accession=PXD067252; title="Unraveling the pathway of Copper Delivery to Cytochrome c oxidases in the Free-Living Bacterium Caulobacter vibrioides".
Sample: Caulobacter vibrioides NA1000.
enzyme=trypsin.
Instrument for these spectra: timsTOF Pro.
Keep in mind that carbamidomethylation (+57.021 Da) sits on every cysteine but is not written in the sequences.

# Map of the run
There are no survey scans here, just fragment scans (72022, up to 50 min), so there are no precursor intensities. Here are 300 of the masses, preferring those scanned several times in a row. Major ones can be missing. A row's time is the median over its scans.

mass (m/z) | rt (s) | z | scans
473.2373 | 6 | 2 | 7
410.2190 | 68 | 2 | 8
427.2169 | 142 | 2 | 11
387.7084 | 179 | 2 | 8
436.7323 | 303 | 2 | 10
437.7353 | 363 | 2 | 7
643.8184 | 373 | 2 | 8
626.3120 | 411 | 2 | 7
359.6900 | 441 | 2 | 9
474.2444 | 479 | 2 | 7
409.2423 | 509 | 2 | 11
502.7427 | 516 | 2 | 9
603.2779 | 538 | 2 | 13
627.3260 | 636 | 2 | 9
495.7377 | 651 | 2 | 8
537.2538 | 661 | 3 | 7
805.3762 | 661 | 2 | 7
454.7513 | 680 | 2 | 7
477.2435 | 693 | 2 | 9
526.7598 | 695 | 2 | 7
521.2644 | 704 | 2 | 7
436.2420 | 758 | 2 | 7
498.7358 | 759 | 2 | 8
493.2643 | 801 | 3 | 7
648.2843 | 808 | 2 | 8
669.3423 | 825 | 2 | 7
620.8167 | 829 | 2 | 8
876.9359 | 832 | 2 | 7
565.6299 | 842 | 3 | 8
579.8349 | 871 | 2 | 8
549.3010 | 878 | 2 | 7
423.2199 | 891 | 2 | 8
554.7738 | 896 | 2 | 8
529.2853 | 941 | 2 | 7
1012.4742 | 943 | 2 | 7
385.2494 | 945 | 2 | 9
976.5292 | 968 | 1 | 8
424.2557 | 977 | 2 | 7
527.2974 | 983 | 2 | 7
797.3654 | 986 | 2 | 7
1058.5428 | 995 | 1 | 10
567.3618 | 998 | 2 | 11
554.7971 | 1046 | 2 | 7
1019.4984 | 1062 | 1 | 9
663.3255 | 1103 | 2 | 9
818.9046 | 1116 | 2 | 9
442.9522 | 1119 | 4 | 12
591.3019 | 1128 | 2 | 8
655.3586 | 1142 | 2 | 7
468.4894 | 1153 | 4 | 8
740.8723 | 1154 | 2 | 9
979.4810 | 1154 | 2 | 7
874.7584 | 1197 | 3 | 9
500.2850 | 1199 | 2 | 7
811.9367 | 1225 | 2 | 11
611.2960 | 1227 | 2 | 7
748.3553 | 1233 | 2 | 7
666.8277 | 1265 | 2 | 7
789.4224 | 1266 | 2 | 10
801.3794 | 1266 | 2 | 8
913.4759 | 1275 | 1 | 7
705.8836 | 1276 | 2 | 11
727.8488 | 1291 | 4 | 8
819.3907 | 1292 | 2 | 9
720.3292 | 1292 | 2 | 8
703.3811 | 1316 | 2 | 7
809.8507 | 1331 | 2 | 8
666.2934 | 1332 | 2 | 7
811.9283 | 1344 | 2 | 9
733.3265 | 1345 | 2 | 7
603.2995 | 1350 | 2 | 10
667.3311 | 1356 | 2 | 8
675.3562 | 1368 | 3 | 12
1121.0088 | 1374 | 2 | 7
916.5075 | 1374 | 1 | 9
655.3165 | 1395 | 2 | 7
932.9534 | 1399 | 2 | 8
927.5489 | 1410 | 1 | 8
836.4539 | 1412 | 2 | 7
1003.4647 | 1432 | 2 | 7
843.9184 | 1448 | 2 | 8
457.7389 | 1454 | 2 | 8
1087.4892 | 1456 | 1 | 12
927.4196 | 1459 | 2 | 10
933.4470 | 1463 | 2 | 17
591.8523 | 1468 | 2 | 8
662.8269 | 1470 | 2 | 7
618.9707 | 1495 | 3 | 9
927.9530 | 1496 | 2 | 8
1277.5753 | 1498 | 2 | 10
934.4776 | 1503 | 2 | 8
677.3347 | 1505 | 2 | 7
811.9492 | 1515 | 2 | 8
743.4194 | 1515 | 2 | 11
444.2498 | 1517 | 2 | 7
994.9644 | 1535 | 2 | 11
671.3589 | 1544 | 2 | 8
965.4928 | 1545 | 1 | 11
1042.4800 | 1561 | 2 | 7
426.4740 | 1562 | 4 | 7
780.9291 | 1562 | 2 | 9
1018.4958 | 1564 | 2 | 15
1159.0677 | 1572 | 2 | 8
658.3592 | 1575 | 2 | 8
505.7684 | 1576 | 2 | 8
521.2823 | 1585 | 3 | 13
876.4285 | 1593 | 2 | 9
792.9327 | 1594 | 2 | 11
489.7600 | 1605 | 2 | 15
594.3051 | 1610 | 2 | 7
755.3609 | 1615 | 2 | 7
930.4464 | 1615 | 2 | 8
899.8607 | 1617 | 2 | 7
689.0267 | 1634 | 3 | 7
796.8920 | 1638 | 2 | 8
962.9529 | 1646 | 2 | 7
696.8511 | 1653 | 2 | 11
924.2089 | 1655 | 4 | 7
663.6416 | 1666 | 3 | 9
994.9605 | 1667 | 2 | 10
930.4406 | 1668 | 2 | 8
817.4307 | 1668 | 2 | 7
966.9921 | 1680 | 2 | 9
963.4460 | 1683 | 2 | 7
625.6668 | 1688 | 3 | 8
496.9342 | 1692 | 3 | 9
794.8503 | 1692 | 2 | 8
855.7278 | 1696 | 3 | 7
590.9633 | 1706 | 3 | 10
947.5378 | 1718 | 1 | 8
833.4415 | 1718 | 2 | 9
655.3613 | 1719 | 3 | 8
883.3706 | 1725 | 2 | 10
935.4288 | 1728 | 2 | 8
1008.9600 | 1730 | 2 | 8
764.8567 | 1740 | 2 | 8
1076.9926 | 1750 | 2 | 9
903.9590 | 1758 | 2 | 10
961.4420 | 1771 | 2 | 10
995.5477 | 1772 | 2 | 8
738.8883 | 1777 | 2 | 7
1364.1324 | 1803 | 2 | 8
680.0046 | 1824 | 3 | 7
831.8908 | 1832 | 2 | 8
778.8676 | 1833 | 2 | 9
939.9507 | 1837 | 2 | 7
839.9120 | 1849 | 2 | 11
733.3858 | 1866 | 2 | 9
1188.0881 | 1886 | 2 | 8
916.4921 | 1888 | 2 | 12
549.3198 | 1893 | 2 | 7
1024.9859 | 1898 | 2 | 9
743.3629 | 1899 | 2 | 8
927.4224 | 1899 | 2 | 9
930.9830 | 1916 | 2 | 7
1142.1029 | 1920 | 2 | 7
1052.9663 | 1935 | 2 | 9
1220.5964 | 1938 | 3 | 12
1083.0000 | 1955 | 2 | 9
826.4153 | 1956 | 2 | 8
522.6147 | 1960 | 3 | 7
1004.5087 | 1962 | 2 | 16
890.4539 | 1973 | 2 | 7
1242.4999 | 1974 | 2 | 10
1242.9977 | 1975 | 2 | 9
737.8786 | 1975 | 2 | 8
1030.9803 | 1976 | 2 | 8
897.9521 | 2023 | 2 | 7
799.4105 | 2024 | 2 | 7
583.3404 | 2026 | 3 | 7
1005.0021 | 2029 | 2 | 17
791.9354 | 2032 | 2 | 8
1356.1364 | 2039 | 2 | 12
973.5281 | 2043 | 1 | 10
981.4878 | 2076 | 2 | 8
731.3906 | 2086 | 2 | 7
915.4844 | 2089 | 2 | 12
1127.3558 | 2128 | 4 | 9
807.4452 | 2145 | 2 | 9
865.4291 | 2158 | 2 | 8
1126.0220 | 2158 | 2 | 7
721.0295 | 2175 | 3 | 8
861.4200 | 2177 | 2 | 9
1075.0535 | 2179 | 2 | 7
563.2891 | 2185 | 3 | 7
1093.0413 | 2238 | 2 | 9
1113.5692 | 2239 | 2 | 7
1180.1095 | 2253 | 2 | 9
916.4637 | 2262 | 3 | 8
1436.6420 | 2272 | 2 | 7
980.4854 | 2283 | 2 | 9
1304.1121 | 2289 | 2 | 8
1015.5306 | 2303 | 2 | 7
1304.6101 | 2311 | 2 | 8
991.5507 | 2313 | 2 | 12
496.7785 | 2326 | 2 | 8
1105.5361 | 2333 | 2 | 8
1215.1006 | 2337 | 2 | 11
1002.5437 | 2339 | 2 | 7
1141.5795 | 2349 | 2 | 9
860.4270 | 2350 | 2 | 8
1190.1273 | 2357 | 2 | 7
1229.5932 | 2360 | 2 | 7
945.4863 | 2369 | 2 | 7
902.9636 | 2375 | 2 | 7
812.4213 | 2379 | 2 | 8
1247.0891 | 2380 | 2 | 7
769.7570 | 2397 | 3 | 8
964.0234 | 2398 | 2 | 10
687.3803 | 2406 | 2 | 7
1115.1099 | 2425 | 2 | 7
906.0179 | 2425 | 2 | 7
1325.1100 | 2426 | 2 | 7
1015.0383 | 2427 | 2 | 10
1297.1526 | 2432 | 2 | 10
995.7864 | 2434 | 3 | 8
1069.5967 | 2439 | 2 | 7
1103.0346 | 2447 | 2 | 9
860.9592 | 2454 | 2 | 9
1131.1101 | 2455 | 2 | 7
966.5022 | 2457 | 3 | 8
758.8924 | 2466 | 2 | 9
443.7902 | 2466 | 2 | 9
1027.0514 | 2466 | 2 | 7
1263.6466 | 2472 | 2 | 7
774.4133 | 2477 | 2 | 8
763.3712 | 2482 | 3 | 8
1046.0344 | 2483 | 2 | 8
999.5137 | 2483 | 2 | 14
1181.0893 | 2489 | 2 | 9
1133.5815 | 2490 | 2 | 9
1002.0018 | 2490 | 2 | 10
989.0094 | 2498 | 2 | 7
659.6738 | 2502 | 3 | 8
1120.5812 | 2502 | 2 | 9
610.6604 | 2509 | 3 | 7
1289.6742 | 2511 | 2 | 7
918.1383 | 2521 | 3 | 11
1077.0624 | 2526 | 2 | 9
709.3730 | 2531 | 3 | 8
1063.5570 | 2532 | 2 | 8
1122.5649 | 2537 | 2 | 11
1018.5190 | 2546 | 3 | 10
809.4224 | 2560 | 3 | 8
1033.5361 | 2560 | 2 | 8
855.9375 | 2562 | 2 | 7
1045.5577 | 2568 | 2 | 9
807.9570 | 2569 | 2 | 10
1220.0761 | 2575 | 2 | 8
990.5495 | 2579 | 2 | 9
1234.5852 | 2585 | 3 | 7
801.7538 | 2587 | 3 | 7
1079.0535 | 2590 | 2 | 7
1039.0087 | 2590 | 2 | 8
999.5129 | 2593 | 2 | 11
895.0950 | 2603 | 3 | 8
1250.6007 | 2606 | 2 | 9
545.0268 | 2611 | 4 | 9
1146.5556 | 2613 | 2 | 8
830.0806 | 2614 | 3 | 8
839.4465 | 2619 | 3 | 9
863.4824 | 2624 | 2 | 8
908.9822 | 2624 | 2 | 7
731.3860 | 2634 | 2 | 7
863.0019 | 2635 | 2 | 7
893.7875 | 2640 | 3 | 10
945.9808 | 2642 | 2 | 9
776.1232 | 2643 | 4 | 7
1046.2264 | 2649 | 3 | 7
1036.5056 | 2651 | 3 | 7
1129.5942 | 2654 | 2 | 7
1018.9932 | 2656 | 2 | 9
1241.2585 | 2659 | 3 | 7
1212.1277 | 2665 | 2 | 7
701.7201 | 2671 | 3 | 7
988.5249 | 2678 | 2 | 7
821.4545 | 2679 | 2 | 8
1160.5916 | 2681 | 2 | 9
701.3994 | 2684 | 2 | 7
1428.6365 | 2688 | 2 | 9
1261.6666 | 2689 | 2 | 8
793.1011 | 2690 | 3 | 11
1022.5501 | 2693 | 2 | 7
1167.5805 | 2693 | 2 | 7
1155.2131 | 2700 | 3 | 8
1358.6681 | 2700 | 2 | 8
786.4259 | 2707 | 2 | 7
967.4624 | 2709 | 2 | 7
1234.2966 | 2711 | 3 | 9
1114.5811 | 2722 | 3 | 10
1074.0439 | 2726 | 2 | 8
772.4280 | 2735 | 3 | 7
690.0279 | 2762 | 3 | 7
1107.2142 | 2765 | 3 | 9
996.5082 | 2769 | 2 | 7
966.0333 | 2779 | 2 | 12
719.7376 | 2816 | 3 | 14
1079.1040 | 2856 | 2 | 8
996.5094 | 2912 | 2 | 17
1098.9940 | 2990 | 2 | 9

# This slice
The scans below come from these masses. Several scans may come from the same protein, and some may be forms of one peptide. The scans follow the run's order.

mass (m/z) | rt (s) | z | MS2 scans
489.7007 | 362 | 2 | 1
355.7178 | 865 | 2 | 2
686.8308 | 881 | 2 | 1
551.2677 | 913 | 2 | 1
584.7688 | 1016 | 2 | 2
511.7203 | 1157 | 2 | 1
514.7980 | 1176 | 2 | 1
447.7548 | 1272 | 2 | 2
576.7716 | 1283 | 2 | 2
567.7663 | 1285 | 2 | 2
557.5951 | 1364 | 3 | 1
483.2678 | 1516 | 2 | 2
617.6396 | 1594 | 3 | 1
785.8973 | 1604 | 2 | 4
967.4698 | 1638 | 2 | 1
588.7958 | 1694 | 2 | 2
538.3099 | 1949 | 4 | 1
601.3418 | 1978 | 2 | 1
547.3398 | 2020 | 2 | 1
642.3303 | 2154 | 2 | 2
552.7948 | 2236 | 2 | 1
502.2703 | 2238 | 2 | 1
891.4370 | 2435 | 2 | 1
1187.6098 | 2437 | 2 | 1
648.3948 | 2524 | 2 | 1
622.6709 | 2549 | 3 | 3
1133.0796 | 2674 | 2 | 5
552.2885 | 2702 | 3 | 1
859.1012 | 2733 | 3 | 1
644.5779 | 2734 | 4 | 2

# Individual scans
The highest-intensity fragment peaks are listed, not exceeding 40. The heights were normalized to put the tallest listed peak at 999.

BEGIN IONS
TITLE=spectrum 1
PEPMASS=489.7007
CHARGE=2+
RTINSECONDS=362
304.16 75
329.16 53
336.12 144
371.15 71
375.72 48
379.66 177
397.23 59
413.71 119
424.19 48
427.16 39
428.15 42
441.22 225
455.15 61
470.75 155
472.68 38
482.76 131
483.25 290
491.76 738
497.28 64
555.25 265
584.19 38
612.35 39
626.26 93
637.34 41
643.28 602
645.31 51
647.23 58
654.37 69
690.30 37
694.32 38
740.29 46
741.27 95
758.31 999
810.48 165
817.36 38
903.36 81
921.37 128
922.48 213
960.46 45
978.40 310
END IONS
Ions assigned:
- y2 +ER, 304.16
- y3 +H, 441.22
- y5 +SD, 643.28
- y6 +D, 758.31
- y6^2, 379.66
- y7 +Y, 921.37
- b3 +GYD, 336.12
- y3-17, 424.19
- y6-18, 740.29
- y6-17, 741.27
- y7-18, 903.36
- prec, 978.40
- int DSDH, 455.15
Rank 1: GYDSDHER - secure, 99%
Source protein: Methylmalonyl-CoA mutase (CCNA_02459, A0A0H3C9U4)

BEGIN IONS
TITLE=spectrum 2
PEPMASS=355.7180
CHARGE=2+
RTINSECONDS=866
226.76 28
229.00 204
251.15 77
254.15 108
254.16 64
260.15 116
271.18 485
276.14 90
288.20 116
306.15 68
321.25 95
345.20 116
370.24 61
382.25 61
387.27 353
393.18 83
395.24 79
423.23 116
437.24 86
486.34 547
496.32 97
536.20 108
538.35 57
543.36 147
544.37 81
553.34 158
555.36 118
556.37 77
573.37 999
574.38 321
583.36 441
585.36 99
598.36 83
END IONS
Ions assigned: -
Rank 1: not identified

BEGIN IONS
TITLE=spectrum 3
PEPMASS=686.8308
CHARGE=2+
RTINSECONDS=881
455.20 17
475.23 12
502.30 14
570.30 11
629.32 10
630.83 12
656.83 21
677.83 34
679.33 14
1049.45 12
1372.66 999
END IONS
Ions assigned:
- y12^2, 629.32
- prec-18^2, 677.83
- prec, 1372.66
Rank 1: DRGAGEGQLQADR - uncertain, 60%; or something else - uncertain, 40%
Source protein: Threonylcarbamoyl-AMP synthase (CCNA_03501, A0A0H3CDG1), if the peptide is right

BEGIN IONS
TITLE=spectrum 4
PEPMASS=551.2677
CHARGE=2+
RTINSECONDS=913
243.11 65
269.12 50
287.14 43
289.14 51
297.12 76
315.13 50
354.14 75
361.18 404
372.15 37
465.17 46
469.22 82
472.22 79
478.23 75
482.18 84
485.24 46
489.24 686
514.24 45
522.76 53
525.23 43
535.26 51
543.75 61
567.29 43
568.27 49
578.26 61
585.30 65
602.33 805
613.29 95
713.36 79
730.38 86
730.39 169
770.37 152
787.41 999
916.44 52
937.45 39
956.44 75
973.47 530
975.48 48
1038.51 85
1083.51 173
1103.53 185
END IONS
Ions assigned:
- y3 +ADR, 361.18
- y4 +Q, 489.24
- y5 +L, 602.33
- y6 +Q, 730.39
- y7 +G, 787.41
- y8 +E, 916.44
- y9 +G, 973.47
- y10^2 +A, 522.76
- b4, 315.13
- b5 +G, 372.15
- b7 +QL, 613.29
- y4-17, 472.22
- y5-17, 585.30
- y6-17, 713.36
- y7-17, 770.37
- y9-17, 956.44
- y9-18^2, 478.23
- y10-17^2, 514.24
- b4-18, 297.12
- b5-18, 354.14
- a4, 287.14
Rank 1: GAGEGQLQADR - secure, 99%
Source protein: Threonylcarbamoyl-AMP synthase (CCNA_03501, A0A0H3CDG1)

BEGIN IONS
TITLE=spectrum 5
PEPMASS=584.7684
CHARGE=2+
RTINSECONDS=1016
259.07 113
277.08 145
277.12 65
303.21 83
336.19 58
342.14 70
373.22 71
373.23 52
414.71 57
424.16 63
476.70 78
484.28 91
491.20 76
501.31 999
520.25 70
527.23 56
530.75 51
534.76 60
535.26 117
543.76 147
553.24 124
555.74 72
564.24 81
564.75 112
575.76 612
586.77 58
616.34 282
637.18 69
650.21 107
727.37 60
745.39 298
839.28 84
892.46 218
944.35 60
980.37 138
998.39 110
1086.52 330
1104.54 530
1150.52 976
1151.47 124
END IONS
Ions assigned:
- y2 +RK, 303.21
- y4 +PT, 501.31
- y5 +D, 616.34
- y6 +E, 745.39
- y7 +F, 892.46
- y8^2 +M(+15.99), 520.25
- b2 +EM(+15.99), 277.08
- b3 +F, 424.16
- y4-17, 484.28
- y6-18, 727.37
- b2-18, 259.07
- b5-18, 650.21
- prec-18^2, 575.76
Rank 1: EM(+15.99)FEDPTRK - secure, 99%
Source protein: Citrate synthase (CCNA_01983, A0A0H3C985)

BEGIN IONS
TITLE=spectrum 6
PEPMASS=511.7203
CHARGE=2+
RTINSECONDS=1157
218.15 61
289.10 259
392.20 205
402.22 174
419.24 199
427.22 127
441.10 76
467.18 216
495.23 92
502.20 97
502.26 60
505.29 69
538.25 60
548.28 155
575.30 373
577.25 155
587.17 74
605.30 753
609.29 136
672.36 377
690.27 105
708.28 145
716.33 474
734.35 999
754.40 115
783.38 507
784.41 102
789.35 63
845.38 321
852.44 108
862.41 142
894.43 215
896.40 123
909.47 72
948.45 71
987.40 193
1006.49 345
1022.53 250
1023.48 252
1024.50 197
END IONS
Ions assigned:
- y3 +FPR, 419.24
- y4 +E, 548.28
- y5 +G, 605.30
- y6 +E, 734.35
- y7 +Q, 862.41
- b2 +CQ, 289.10
- y3-17, 402.22
- y6-18, 716.33
- y7-17, 845.38
- b5-17, 587.17
Rank 1: CQEGEFPR - secure, 99%
Source protein: Exodeoxyribonuclease III (CCNA_03821, A0A0H3CG43)

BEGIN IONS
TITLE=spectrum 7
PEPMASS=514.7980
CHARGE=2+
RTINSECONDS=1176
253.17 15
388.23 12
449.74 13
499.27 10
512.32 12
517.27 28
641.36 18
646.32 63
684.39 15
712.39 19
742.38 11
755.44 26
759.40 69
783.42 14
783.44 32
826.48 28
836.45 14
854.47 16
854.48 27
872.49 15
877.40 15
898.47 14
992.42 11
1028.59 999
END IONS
Ions assigned:
- y4, 388.23
- y5 +E, 517.27
- y6 +E, 646.32
- y7 +I, 759.40
- b4, 512.32
- b5 +E, 641.36
- b6 +A, 712.39
- b7 +A, 783.44
- b8 +A, 854.48
- y7-17, 742.38
- y8-17, 898.47
- y8-17^2, 449.74
- b2-17, 253.17
- b8-18, 836.45
- a7, 755.44
- a8, 826.48
- prec, 1028.59
Rank 1: LRIEEAAAR - secure, 99%
Source protein: Methylmalonyl-CoA mutase (CCNA_02459, A0A0H3C9U4)

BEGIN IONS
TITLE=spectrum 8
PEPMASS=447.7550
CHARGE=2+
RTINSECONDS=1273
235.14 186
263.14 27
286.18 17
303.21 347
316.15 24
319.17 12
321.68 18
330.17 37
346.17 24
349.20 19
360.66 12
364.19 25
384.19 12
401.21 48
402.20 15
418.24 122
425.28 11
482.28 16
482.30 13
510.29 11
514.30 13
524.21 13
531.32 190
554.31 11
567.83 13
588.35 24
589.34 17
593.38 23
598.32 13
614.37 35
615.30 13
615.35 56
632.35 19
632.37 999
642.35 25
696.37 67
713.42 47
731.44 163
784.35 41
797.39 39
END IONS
Ions assigned:
- y2 +KR, 303.21
- y3 +D, 418.24
- y4 +L, 531.32
- y5 +T, 632.37
- y6 +V, 731.44
- b2 +YV, 263.14
- b3 +T, 364.19
- y2-17, 286.18
- y3-17, 401.21
- y4-17, 514.30
- y5-18, 614.37
- y5-17, 615.35
- y6-18, 713.42
- a2, 235.14
Rank 1: YVTLDKR - secure, 99%
Source protein: Citrate synthase (CCNA_01983, A0A0H3C985)

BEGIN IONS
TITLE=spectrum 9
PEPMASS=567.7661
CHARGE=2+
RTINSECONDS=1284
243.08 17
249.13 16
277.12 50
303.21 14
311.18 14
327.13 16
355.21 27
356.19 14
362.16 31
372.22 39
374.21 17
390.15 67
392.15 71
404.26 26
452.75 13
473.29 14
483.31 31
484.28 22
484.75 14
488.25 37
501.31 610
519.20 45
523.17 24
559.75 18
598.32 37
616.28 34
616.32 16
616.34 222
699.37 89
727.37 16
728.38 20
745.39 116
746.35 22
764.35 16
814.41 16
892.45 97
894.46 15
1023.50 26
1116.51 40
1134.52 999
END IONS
Relative to scan 5, this peptide measures about 34.00 Da lighter. Shared peaks include scan 5's y2, y4, y5, y6 and y7. Moved by the same mass: that scan's b2 to 243.08, b3 to 390.15.
Ions assigned:
- y2 +RK, 303.21
- y3 +T, 404.26
- y4 +P, 501.31
- y5 +D, 616.34
- y6 +E, 745.39
- y7 +F, 892.45
- y8 +M, 1023.50
- b2 +(-18.01)-EM, 243.08
- b3 +F, 390.15
- b4 +E, 519.20
- y4-18, 483.31
- y4-17, 484.28
- y5-18, 598.32
- y6-18, 727.37
- a3, 362.16
- prec, 1134.52
- int FE, 277.12
- int PTR, 355.21
- int FED, 392.15
Rank 1: (-18.01)-EMFEDPTRK - probable, 90%
Source protein: Citrate synthase (CCNA_01983, A0A0H3C985)

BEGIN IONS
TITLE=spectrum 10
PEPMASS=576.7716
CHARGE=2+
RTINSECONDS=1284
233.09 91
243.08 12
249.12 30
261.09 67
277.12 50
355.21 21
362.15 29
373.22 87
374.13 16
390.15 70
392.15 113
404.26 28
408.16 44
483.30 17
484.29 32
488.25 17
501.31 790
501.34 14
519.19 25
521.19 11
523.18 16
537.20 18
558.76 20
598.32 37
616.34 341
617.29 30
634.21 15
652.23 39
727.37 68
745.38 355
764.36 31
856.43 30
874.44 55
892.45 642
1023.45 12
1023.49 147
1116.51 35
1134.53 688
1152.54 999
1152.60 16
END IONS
Relative to scan 5, this peptide measures about 15.99 Da lighter. The peaks in common include scan 5's y4, y5, y6 and y7. Moved by the same mass: that scan's b2 to 261.09, b3 to 408.16.
Ions assigned:
- y3 +TRK, 404.26
- y4 +P, 501.31
- y5 +D, 616.34
- y6 +E, 745.38
- y7 +F, 892.45
- y8 +M, 1023.49
- b2 +EM, 261.09
- b3 +F, 408.16
- b4 +E, 537.20
- b5 +D, 652.23
- y4-18, 483.30
- y4-17, 484.29
- y6-18, 727.37
- y7-18, 874.44
- b2-18, 243.08
- b3-18, 390.15
- b4-18, 519.19
- b5-18, 634.21
- a2, 233.09
- prec, 1152.54
- int FE-28, 249.12
- int FE, 277.12
- int PTR, 355.21
- int FED-18, 374.13
- int FED, 392.15
- int MFED, 523.18
Rank 1: EMFEDPTRK - secure, 99%
Source protein: Citrate synthase (CCNA_01983, A0A0H3C985)

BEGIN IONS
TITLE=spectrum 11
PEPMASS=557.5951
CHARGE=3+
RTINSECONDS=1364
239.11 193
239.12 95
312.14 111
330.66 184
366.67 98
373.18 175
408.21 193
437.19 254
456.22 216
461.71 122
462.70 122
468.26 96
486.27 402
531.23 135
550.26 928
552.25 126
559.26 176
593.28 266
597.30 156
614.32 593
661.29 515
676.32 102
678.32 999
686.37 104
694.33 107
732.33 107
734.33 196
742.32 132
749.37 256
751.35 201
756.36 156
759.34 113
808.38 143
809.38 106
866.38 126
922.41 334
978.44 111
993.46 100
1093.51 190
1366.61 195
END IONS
Ions assigned:
- y3 +M(+15.99)DR, 437.19
- y4 +L, 550.26
- y5 +Q, 678.32
- y6 +A, 749.37
- b2 +TH, 239.12
- b5 +PAW, 593.28
- b6 +T, 694.33
- b7 +G, 751.35
- b8 +G, 808.38
- b9 +N, 922.41
- b9^2, 461.71
- b10 +A, 993.46
- y3-64, 373.18
- y4-64, 486.27
- y5-64, 614.32
- y5-17, 661.29
- y5-18^2, 330.66
- y6-17, 732.33
- y6-17^2, 366.67
- y10-17^2, 531.23
- b6-18, 676.32
- b11-18^2, 552.25
- int PAWT, 456.22
Rank 1: THPAWTGGNAQLM(+15.99)DR - secure, 99%
Source protein: Large ribosomal subunit protein bL31 (rpmE, B8H4M5)

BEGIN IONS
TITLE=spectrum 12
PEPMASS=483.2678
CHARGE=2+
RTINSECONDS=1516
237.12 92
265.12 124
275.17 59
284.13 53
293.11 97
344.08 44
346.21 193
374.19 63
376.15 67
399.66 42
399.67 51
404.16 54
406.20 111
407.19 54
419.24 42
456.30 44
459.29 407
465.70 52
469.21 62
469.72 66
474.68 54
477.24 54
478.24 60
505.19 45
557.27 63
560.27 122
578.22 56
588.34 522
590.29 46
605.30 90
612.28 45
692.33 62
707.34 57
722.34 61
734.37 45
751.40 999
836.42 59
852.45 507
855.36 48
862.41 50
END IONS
Ions assigned:
- y2 +QK, 275.17
- y3 +A, 346.21
- y4 +L, 459.29
- y5 +E, 588.34
- y6 +Y, 751.40
- y7 +T, 852.45
- y6-17, 734.37
- int TY-28, 237.12
- int TY, 265.12
- int YE, 293.11
- int YEL, 406.20
Rank 1: LTYELAQK - secure, 99%
Source protein: Methylmalonyl-CoA mutase (CCNA_02459, A0A0H3C9U4)

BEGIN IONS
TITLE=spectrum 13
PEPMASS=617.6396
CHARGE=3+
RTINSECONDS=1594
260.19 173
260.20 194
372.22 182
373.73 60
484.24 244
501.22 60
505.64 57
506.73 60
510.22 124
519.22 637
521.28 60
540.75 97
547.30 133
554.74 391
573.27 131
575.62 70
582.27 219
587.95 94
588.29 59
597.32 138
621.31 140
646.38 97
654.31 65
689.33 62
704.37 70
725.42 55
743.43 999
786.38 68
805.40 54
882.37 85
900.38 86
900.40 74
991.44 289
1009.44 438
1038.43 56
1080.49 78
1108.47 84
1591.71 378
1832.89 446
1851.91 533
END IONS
Ions assigned:
- y2 +LK, 260.20
- y5 +TAD, 547.30
- y6 +V, 646.38
- y7 +P, 743.43
- y7^2, 372.22
- b7, 900.38
- b8^2 +H, 519.22
- b9 +A, 1108.47
- b9^2, 554.74
- b14, 1591.71
- y7-18, 725.42
- b7-18, 882.37
- b8-18^2, 510.22
- a9, 1080.49
- int PVTAD, 484.24
- int PVTADL, 597.32
Rank 1: EWERPSDHAPVTADLK - probable, 90%
Source protein: Exodeoxyribonuclease III (CCNA_03821, A0A0H3CG43)

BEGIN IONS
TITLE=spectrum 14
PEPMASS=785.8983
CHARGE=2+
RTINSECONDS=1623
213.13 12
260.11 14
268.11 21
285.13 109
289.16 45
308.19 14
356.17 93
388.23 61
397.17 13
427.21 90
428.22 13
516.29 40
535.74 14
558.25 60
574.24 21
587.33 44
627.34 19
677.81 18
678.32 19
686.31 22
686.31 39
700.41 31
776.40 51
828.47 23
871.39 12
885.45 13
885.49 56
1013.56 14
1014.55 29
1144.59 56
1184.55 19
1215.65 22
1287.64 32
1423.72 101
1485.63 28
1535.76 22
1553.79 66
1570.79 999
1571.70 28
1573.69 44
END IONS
Ions assigned:
- y3 +GGR, 289.16
- y4 +V, 388.23
- y5 +Q, 516.29
- y6 +A, 587.33
- y7 +L, 700.41
- y8 +Q, 828.47
- y9 +G, 885.49
- y10 +Q, 1013.56
- y11 +M, 1144.59
- y14 +HAA, 1423.72
- b2 +FH, 285.13
- b3 +A, 356.17
- b4 +A, 427.21
- b5 +M, 558.25
- b6 +Q, 686.31
- b8 +GQ, 871.39
- prec, 1570.79
Rank 1: FHAAMQGQLAQVGGR - secure, 99%
Source protein: D,D-heptose 1,7-bisphosphate phosphatase (CCNA_03731, A0A0H3CCB7)

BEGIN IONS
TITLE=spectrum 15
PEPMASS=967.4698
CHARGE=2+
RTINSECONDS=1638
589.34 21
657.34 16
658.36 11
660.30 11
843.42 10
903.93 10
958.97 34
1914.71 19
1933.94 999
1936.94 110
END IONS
Ions assigned:
- y5, 657.34
- y7 +GE, 843.42
- b5, 589.34
- b6-18, 658.36
- prec-17^2, 958.97
- prec, 1933.94
Rank 1: KFAELSNETAGEHFTPR - uncertain, 60%; or something else - uncertain, 40%
Source protein: site-specific DNA-methyltransferase (adenine-specific) (CCNA_00656, A0A0H3C6A9), if the peptide is right

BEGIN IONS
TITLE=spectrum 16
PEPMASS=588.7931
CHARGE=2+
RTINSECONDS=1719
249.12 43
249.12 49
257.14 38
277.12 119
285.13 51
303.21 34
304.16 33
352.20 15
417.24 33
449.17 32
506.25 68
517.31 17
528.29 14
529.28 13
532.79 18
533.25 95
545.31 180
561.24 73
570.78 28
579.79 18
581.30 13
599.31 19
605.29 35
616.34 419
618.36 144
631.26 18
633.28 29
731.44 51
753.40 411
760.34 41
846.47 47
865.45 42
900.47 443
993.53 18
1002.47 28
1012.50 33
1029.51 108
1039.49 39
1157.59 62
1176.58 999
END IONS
Ions assigned:
- y2 +ER, 304.16
- y3 +I, 417.24
- y4 +Q, 545.31
- y5 +A, 616.34
- y6 +H, 753.40
- y7 +F, 900.47
- y8 +E, 1029.51
- b2 +FE, 277.12
- b4 +FH, 561.24
- b6 +AQ, 760.34
- b8 +IE, 1002.47
- y5-17, 599.31
- y8-17, 1012.50
- y8-18^2, 506.25
- a2, 249.12
- a4, 533.25
- prec-18^2, 579.79
- prec, 1176.58
- int FH, 285.13
Rank 1: FEFHAQIER - secure, 99%
Source protein: site-specific DNA-methyltransferase (adenine-specific) (CCNA_00656, A0A0H3C6A9)

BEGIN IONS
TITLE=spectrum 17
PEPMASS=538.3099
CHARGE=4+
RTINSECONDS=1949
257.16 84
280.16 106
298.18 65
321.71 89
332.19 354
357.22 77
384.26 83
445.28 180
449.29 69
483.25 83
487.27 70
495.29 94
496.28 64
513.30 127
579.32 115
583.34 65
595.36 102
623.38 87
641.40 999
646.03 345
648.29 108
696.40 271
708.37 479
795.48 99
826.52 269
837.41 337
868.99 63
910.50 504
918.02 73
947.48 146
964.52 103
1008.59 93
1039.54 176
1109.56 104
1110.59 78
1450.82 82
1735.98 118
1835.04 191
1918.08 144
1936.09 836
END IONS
Ions assigned:
- y3 +GQK, 332.19
- y4 +L, 445.28
- y6 +PV, 641.40
- y8 +GK, 826.52
- y9^2 +A, 449.29
- y14, 1450.82
- y16 +ER, 1735.98
- y16^3, 579.32
- y17 +V, 1835.04
- y17^2, 918.02
- y18 +T, 1936.09
- y18^3, 646.03
- y2-18, 257.16
- y10-18, 1008.59
- y18-18, 1918.08
- b3-18, 298.18
- int PVLGQ, 495.29
Rank 1: TITVERPLVDEAGKPVLGQK - probable, 90%
Source protein: site-specific DNA-methyltransferase (adenine-specific) (CCNA_00656, A0A0H3C6A9)

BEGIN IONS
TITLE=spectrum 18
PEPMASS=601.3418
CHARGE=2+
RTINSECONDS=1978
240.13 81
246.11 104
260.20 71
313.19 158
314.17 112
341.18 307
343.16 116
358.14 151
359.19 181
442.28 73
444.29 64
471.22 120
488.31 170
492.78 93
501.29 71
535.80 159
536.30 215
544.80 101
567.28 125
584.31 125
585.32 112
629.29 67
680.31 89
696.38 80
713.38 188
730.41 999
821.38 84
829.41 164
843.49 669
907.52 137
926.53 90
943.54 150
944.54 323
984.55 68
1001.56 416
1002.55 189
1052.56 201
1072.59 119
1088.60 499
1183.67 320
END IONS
Ions assigned:
- y2 +LK, 260.20
- y4 +DI, 488.31
- y6 +QN, 730.41
- y7 +I, 843.49
- y8 +T, 944.54
- y9 +G, 1001.56
- y9^2, 501.29
- y10 +S, 1088.60
- y10^2, 544.80
- b4, 359.19
- b8, 829.41
- y5-17, 585.32
- y6-17, 713.38
- y8-18, 926.53
- y10-18^2, 535.80
- b3-18, 240.13
- b4-18, 341.18
- int SGT, 246.11
- int NDI, 343.16
- int QND, 358.14
- int IQND, 471.22
Rank 1: LSGTIQNDILK - secure, 99%
Source protein: Methylmalonyl-CoA mutase (CCNA_02459, A0A0H3C9U4)

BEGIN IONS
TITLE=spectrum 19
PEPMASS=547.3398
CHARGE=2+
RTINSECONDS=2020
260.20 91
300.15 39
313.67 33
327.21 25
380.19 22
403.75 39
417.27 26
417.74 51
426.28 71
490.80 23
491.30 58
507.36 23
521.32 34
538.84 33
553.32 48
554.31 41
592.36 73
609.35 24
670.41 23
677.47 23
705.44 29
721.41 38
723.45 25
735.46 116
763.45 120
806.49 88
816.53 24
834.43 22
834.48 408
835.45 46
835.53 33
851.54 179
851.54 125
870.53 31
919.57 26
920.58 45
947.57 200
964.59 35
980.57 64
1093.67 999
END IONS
Ions assigned:
- y2 +LK, 260.20
- y8, 851.54
- y8^2, 426.28
- y9 +E, 980.57
- y9^2, 490.80
- b3 +LEG, 300.15
- b5 +PR, 553.32
- b7 +PI, 763.45
- b8 +A, 834.48
- b8^2, 417.74
- b9 +L, 947.57
- a8, 806.49
- a9, 919.57
- prec, 1093.67
Rank 1: LEGPRPIALK - secure, 99%
Source protein: Ribonuclease BN (CCNA_01916, A0A0H3CAM7)

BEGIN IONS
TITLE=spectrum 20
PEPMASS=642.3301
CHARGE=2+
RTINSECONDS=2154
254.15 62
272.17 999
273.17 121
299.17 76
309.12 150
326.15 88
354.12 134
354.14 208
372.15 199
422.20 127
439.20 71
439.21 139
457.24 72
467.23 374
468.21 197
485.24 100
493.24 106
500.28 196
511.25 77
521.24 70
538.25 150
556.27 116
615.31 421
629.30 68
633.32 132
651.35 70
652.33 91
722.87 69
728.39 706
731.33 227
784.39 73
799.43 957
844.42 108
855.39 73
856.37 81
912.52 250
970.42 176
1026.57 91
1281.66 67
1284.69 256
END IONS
Ions assigned:
- y2 +PR, 272.17
- y4 +ID, 500.28
- y5 +D, 615.31
- y6 +L, 728.39
- y7 +A, 799.43
- y8 +L, 912.52
- y9 +N, 1026.57
- b4, 372.15
- b5 +L, 485.24
- b6 +A, 556.27
- b8 +LD, 784.39
- b4-18, 354.14
- b5-18, 467.23
- b5-17, 468.21
- b7-18, 651.35
- b7-17, 652.33
- a5, 457.24
Rank 1: EGANLALDIDPR - secure, 99%
Source protein: Large ribosomal subunit protein bL31 (rpmE, B8H4M5)

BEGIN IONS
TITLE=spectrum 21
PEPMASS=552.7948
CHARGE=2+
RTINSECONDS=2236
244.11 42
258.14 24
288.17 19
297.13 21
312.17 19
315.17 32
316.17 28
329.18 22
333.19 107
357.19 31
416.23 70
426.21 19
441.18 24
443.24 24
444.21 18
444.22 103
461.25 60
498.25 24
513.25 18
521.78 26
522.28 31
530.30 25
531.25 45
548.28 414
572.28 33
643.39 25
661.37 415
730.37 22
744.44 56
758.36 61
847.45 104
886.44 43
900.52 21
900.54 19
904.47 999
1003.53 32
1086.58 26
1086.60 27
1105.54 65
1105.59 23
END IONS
Ions assigned:
- y2 +WK, 333.19
- y3 +Q, 461.25
- y4 +S, 548.28
- y5 +I, 661.37
- y6 +W, 847.45
- y7 +G, 904.47
- y8 +V, 1003.53
- b3 +TVG, 258.14
- b4 +W, 444.22
- y2-17, 316.17
- y3-18, 443.24
- y4-17, 531.25
- y7-18, 886.44
- b4-18, 426.21
- a4, 416.23
- int GW, 244.11
- int ISQ, 329.18
- int GWI, 357.19
Rank 1: TVGWISQWK - secure, 99%
Source protein: Citrate synthase (CCNA_01983, A0A0H3C985)
Likely co-fragmented peptide: GFGVTLGNALR, charge 2, m/z 552.81; its peaks: y5 530.30, y6 643.39, y7 744.44, y9 900.52

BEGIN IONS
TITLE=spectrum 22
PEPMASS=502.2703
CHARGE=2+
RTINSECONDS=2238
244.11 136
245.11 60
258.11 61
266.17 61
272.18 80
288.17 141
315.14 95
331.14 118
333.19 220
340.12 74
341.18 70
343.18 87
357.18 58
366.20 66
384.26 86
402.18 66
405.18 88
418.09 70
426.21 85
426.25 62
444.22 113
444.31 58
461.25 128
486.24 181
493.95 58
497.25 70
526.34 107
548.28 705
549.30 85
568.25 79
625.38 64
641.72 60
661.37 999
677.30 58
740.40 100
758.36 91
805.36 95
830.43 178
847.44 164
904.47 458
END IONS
Compared with scan 21, the neutral mass is about 101.05 Da lighter. The peaks in common include scan 21's y2, y3, y4, y5, y6 and y7. Shifted by that mass: scan 21's b4 to 343.18 (b3 here).
Ions assigned:
- y2 +WK, 333.19
- y3 +Q, 461.25
- y4 +S, 548.28
- y5 +I, 661.37
- y6 +W, 847.44
- y7 +G, 904.47
- b3 +VGW, 343.18
- y3-17, 444.22
- y6-17, 830.43
- int GW, 244.11
- int QW, 315.14
Rank 1: VGWISQWK - secure, 99%
Source protein: Citrate synthase (CCNA_01983, A0A0H3C985)

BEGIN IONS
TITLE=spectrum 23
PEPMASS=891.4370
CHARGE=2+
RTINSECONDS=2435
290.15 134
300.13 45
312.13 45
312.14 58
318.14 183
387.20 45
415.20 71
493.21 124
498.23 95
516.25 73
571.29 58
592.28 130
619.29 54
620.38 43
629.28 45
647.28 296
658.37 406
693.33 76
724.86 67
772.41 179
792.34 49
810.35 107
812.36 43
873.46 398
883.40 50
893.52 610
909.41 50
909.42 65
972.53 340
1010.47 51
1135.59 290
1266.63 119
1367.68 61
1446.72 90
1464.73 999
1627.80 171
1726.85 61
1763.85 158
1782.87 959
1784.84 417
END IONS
Ions assigned:
- y5, 658.37
- y6 +N, 772.41
- y7 +T, 873.46
- y8 +V, 972.53
- y9 +Y, 1135.59
- y10 +M, 1266.63
- y11 +T, 1367.68
- y12 +P, 1464.73
- y13 +Y, 1627.80
- b3 +GPY, 318.14
- b4 +P, 415.20
- b5 +T, 516.25
- b6 +M, 647.28
- b7 +Y, 810.35
- b8 +V, 909.42
- b9 +T, 1010.47
- y12-18, 1446.72
- b3-18, 300.13
- b5-18, 498.23
- b7-18, 792.34
- a3, 290.15
- a6, 619.29
- int PTMYV, 592.28
- int PTMYVT, 693.33
Rank 1: GPYPTMYVTNPWTVR - secure, 99%
Source protein: Methylmalonyl-CoA mutase (CCNA_02459, A0A0H3C9U4)

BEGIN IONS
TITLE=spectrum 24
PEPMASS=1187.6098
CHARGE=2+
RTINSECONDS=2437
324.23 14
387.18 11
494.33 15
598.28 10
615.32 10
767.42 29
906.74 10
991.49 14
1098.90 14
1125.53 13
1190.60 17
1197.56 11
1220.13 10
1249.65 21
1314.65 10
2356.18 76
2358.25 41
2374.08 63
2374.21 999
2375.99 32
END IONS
Ions assigned:
- b5, 494.33
- b8 +TGD, 767.42
- prec, 2374.21
Rank 1: APLIVTGDLNIAPGENDVWSHR - uncertain, 60%; or something else - uncertain, 40%
Source protein: Exodeoxyribonuclease III (CCNA_03821, A0A0H3CG43), if the peptide is right

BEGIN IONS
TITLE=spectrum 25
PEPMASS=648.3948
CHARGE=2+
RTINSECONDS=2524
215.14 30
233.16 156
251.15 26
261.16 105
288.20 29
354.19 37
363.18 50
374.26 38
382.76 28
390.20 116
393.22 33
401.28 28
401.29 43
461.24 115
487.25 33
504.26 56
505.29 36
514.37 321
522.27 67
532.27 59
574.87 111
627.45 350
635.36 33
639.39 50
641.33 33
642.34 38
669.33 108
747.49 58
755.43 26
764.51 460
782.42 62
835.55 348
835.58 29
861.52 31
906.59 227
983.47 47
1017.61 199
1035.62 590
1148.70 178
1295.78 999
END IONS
Ions assigned:
- y2 +LR, 288.20
- y3 +L, 401.29
- y4 +L, 514.37
- y5 +L, 627.45
- y6 +H, 764.51
- y6^2, 382.76
- y7 +A, 835.55
- y8 +A, 906.59
- y9 +E, 1035.62
- y10 +L, 1148.70
- y10^2, 574.87
- b2 +FL, 261.16
- b3 +E, 390.20
- b4 +A, 461.24
- b5 +A, 532.27
- b6 +H, 669.33
- b7 +L, 782.42
- y6-17, 747.49
- y9-18, 1017.61
- a2, 233.16
- prec-18^2, 639.39
- prec, 1295.78
- int HL, 251.15
- int AAHL, 393.22
Rank 1: FLEAAHLLLLR - secure, 99%
Source protein: Protein-glutamine gamma-glutamyltransferase-like C-terminal domain-containing protein (CCNA_03887, A0A0H3IA71)

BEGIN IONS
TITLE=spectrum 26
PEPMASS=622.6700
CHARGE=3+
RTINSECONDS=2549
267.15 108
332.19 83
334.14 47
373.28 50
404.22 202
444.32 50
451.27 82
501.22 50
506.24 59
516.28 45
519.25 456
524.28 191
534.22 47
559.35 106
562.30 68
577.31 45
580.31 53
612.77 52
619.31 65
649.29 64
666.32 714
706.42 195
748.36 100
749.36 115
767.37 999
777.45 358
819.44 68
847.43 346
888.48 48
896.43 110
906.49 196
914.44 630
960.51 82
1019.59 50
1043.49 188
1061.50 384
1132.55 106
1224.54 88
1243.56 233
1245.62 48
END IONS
Ions assigned:
- y3 +LIK, 373.28
- y4 +A, 444.32
- y5 +D, 559.35
- y6 +F, 706.42
- y7 +A, 777.45
- y8 +E, 906.49
- y9 +L, 1019.59
- b5, 524.28
- b8 +PPE, 847.43
- b9 +L, 960.51
- y8-18, 888.48
- a8, 819.44
- int AFD, 334.14
Rank 1: VVSHTPPELEAFDALIK - secure, 99%
Source protein: Exodeoxyribonuclease III (CCNA_03821, A0A0H3CG43)

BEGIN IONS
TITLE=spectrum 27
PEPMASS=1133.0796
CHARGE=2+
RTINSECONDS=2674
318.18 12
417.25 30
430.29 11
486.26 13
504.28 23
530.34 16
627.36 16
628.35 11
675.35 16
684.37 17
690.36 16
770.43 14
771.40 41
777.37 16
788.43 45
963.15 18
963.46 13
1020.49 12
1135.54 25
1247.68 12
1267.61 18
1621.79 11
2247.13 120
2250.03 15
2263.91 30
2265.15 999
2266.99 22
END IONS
Ions assigned:
- y4, 504.28
- y6 +GE, 690.36
- y7 +S, 777.37
- y13, 1267.61
- y17, 1621.79
- b3 +FGI, 318.18
- b4 +V, 417.25
- b5 +L, 530.34
- b8 +NGS, 788.43
- y4-18, 486.26
- b6-17, 627.36
- b7-17, 684.37
- b8-18, 770.43
- b8-17, 771.40
- prec, 2265.15
Rank 1: FGIVLNGSPLFTGGAGSGESEIR - probable, 90%
Source protein: site-specific DNA-methyltransferase (adenine-specific) (CCNA_00656, A0A0H3C6A9)

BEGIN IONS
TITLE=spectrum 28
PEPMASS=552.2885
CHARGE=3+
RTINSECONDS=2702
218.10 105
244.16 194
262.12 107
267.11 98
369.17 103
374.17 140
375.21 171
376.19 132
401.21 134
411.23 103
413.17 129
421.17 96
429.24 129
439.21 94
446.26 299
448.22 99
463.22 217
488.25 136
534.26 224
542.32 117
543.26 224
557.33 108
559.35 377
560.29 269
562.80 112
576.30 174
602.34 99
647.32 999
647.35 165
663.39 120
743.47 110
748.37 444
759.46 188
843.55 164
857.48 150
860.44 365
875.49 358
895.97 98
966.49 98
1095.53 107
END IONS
Ions assigned:
- y2 +PK, 244.16
- y3 +M, 375.21
- y5 +AN, 560.29
- y6 +S, 647.32
- y7 +T, 748.37
- y8^2 +F, 448.22
- y9 +A, 966.49
- b4, 429.24
- b5 +I, 542.32
- y5-17, 543.26
- y8-18^2, 439.21
- y10-18, 1095.53
- b4-18, 411.23
Rank 1: IISDIFAFTSANMPK - secure, 99%
Source protein: Methylmalonyl-CoA mutase (CCNA_02459, A0A0H3C9U4)

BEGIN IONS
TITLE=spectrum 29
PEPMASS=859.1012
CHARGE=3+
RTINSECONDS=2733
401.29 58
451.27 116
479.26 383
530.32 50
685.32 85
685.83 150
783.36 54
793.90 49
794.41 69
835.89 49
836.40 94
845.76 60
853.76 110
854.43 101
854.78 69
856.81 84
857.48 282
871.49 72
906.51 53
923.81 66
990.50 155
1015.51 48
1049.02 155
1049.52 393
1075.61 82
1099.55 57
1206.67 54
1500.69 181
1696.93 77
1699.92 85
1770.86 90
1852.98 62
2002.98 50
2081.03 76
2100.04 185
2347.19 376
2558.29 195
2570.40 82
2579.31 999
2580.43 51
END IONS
Ions assigned:
- y3 +LIR, 401.29
- y4 +E, 530.32
- y9, 1075.61
- y10 +M, 1206.67
- y18^2, 1049.02
- y20 +LH, 2347.19
- b4, 479.26
- b9, 990.50
- b12^2 +NHQ, 685.32
- b13 +M, 1500.69
- b15^2 +GL, 835.89
- a4, 451.27
Rank 1: IDLHPEAVDNHQMGLVFEELIR - probable, 90%
Source protein: site-specific DNA-methyltransferase (adenine-specific) (CCNA_00656, A0A0H3C6A9)

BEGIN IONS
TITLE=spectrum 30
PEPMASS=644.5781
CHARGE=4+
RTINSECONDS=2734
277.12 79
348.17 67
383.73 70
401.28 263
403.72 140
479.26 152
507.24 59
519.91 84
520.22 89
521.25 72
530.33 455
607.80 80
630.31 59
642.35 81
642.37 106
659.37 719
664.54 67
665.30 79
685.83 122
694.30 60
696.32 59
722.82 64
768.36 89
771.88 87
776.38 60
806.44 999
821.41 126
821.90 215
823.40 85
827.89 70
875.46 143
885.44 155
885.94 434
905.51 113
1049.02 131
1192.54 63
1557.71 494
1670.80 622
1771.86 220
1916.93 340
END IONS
Same neutral mass as scan 29, at another charge and at about the same time. Shared peaks include that scan's b4, y3, y4 and y18^2.
Ions assigned:
- y3 +LIR, 401.28
- y4 +E, 530.33
- y5 +E, 659.37
- y6 +F, 806.44
- y6^2, 403.72
- y7 +V, 905.51
- y18^2, 1049.02
- y21^3 +DLH, 821.41
- b4, 479.26
- b7 +PEA, 776.38
- b8 +V, 875.46
- b14, 1557.71
- b14^3, 519.91
- b15 +L, 1670.80
- b16^2 +V, 885.44
- b17 +F, 1916.93
- y5-17, 642.35
- int FE, 277.12
Rank 1: IDLHPEAVDNHQMGLVFEELIR - probable, 90%
Source protein: site-specific DNA-methyltransferase (adenine-specific) (CCNA_00656, A0A0H3C6A9)

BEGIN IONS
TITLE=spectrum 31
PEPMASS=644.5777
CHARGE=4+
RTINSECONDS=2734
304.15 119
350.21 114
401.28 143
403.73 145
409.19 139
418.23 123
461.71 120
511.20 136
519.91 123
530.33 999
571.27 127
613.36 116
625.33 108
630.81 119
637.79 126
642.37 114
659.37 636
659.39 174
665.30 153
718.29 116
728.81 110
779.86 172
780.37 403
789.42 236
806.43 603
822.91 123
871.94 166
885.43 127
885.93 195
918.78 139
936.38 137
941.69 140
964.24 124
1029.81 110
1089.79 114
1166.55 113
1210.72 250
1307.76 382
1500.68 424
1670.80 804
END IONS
The same neutral mass as scan 29, in a different charge state and at about the same time. Recurring here: that scan's b13, y3 and y4.
Ions assigned:
- y3 +LIR, 401.28
- y4 +E, 530.33
- y5 +E, 659.37
- y6 +F, 806.43
- y6^2, 403.73
- b13, 1500.68
- b14^3 +G, 519.91
- b15 +L, 1670.80
- b16^2 +V, 885.43
- y6-17, 789.42
- int NHQM, 511.20
- b16^2+i, 885.93
Rank 1: IDLHPEAVDNHQMGLVFEELIR - probable, 90%
Source protein: site-specific DNA-methyltransferase (adenine-specific) (CCNA_00656, A0A0H3C6A9)

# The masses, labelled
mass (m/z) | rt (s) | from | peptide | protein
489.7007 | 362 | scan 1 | GYDSDHER | Methylmalonyl-CoA mutase (A0A0H3C9U4)
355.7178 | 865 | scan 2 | unknown | -
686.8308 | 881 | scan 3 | DRGAGEGQLQADR (uncertain) | Threonylcarbamoyl-AMP synthase (A0A0H3CDG1), if the peptide is right
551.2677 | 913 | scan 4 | GAGEGQLQADR | Threonylcarbamoyl-AMP synthase (A0A0H3CDG1)
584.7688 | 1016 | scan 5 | EM(+15.99)FEDPTRK | Citrate synthase (A0A0H3C985)
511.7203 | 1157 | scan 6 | CQEGEFPR | Exodeoxyribonuclease III (A0A0H3CG43)
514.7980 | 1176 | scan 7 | LRIEEAAAR | Methylmalonyl-CoA mutase (A0A0H3C9U4)
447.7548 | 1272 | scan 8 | YVTLDKR | Citrate synthase (A0A0H3C985)
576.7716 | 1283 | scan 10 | EMFEDPTRK | Citrate synthase (A0A0H3C985)
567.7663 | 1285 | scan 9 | (-18.01)-EMFEDPTRK | Citrate synthase (A0A0H3C985)
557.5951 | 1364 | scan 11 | THPAWTGGNAQLM(+15.99)DR | rpmE
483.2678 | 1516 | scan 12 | LTYELAQK | Methylmalonyl-CoA mutase (A0A0H3C9U4)
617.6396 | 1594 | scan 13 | EWERPSDHAPVTADLK | Exodeoxyribonuclease III (A0A0H3CG43)
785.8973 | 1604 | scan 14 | FHAAMQGQLAQVGGR | D,D-heptose 1,7-bisphosphate phosphatase (A0A0H3CCB7)
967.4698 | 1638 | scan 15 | KFAELSNETAGEHFTPR (uncertain) | site-specific DNA-methyltransferase (adenine-specific) (A0A0H3C6A9), if the peptide is right
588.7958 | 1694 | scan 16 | FEFHAQIER | site-specific DNA-methyltransferase (adenine-specific) (A0A0H3C6A9)
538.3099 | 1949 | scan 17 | TITVERPLVDEAGKPVLGQK | site-specific DNA-methyltransferase (adenine-specific) (A0A0H3C6A9)
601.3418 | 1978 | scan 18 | LSGTIQNDILK | Methylmalonyl-CoA mutase (A0A0H3C9U4)
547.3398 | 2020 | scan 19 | LEGPRPIALK | Ribonuclease BN (A0A0H3CAM7)
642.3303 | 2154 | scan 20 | EGANLALDIDPR | rpmE
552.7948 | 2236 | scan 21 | TVGWISQWK | Citrate synthase (A0A0H3C985)
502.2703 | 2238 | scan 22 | VGWISQWK | Citrate synthase (A0A0H3C985)
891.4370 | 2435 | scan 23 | GPYPTMYVTNPWTVR | Methylmalonyl-CoA mutase (A0A0H3C9U4)
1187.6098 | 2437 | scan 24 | APLIVTGDLNIAPGENDVWSHR (uncertain) | Exodeoxyribonuclease III (A0A0H3CG43), if the peptide is right
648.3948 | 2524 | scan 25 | FLEAAHLLLLR | Protein-glutamine gamma-glutamyltransferase-like C-terminal domain-containing protein (A0A0H3IA71)
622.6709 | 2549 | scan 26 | VVSHTPPELEAFDALIK | Exodeoxyribonuclease III (A0A0H3CG43)
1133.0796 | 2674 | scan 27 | FGIVLNGSPLFTGGAGSGESEIR | site-specific DNA-methyltransferase (adenine-specific) (A0A0H3C6A9)
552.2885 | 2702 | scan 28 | IISDIFAFTSANMPK | Methylmalonyl-CoA mutase (A0A0H3C9U4)
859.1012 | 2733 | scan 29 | IDLHPEAVDNHQMGLVFEELIR | site-specific DNA-methyltransferase (adenine-specific) (A0A0H3C6A9)
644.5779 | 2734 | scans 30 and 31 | IDLHPEAVDNHQMGLVFEELIR | site-specific DNA-methyltransferase (adenine-specific) (A0A0H3C6A9)

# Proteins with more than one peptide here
- Scans 1, 7, 12, 18, 23 and 28: 6 peptides of Methylmalonyl-CoA mutase (CCNA_02459, A0A0H3C9U4). These scans cover residues 61-75, 112-119, 180-190, 208-222, 401-408 and 433-441 of its 714 residues.
- Scans 5, 8, 9, 10, 21 and 22: 4 peptides of Citrate synthase (CCNA_01983, A0A0H3C985). These scans cover residues 387-404 and 420-426 of its 426 residues.
- Scans 6, 13 and 26: 3 peptides of Exodeoxyribonuclease III (CCNA_03821, A0A0H3CG43). These scans cover residues 39-46, 169-185 and 252-267 of its 268 residues. Scan 24 may belong here too.
- Scans 11 and 20: 2 peptides of Large ribosomal subunit protein bL31 (rpmE, B8H4M5). These scans cover residues 31-57 of its 76 residues.
- Scans 16, 17, 27, 29, 30 and 31: 4 peptides of site-specific DNA-methyltransferase (adenine-specific) (CCNA_00656, A0A0H3C6A9). These scans cover residues 116-124, 141-162, 343-365 and 501-520 of its 611 residues. Scan 15 may belong here too.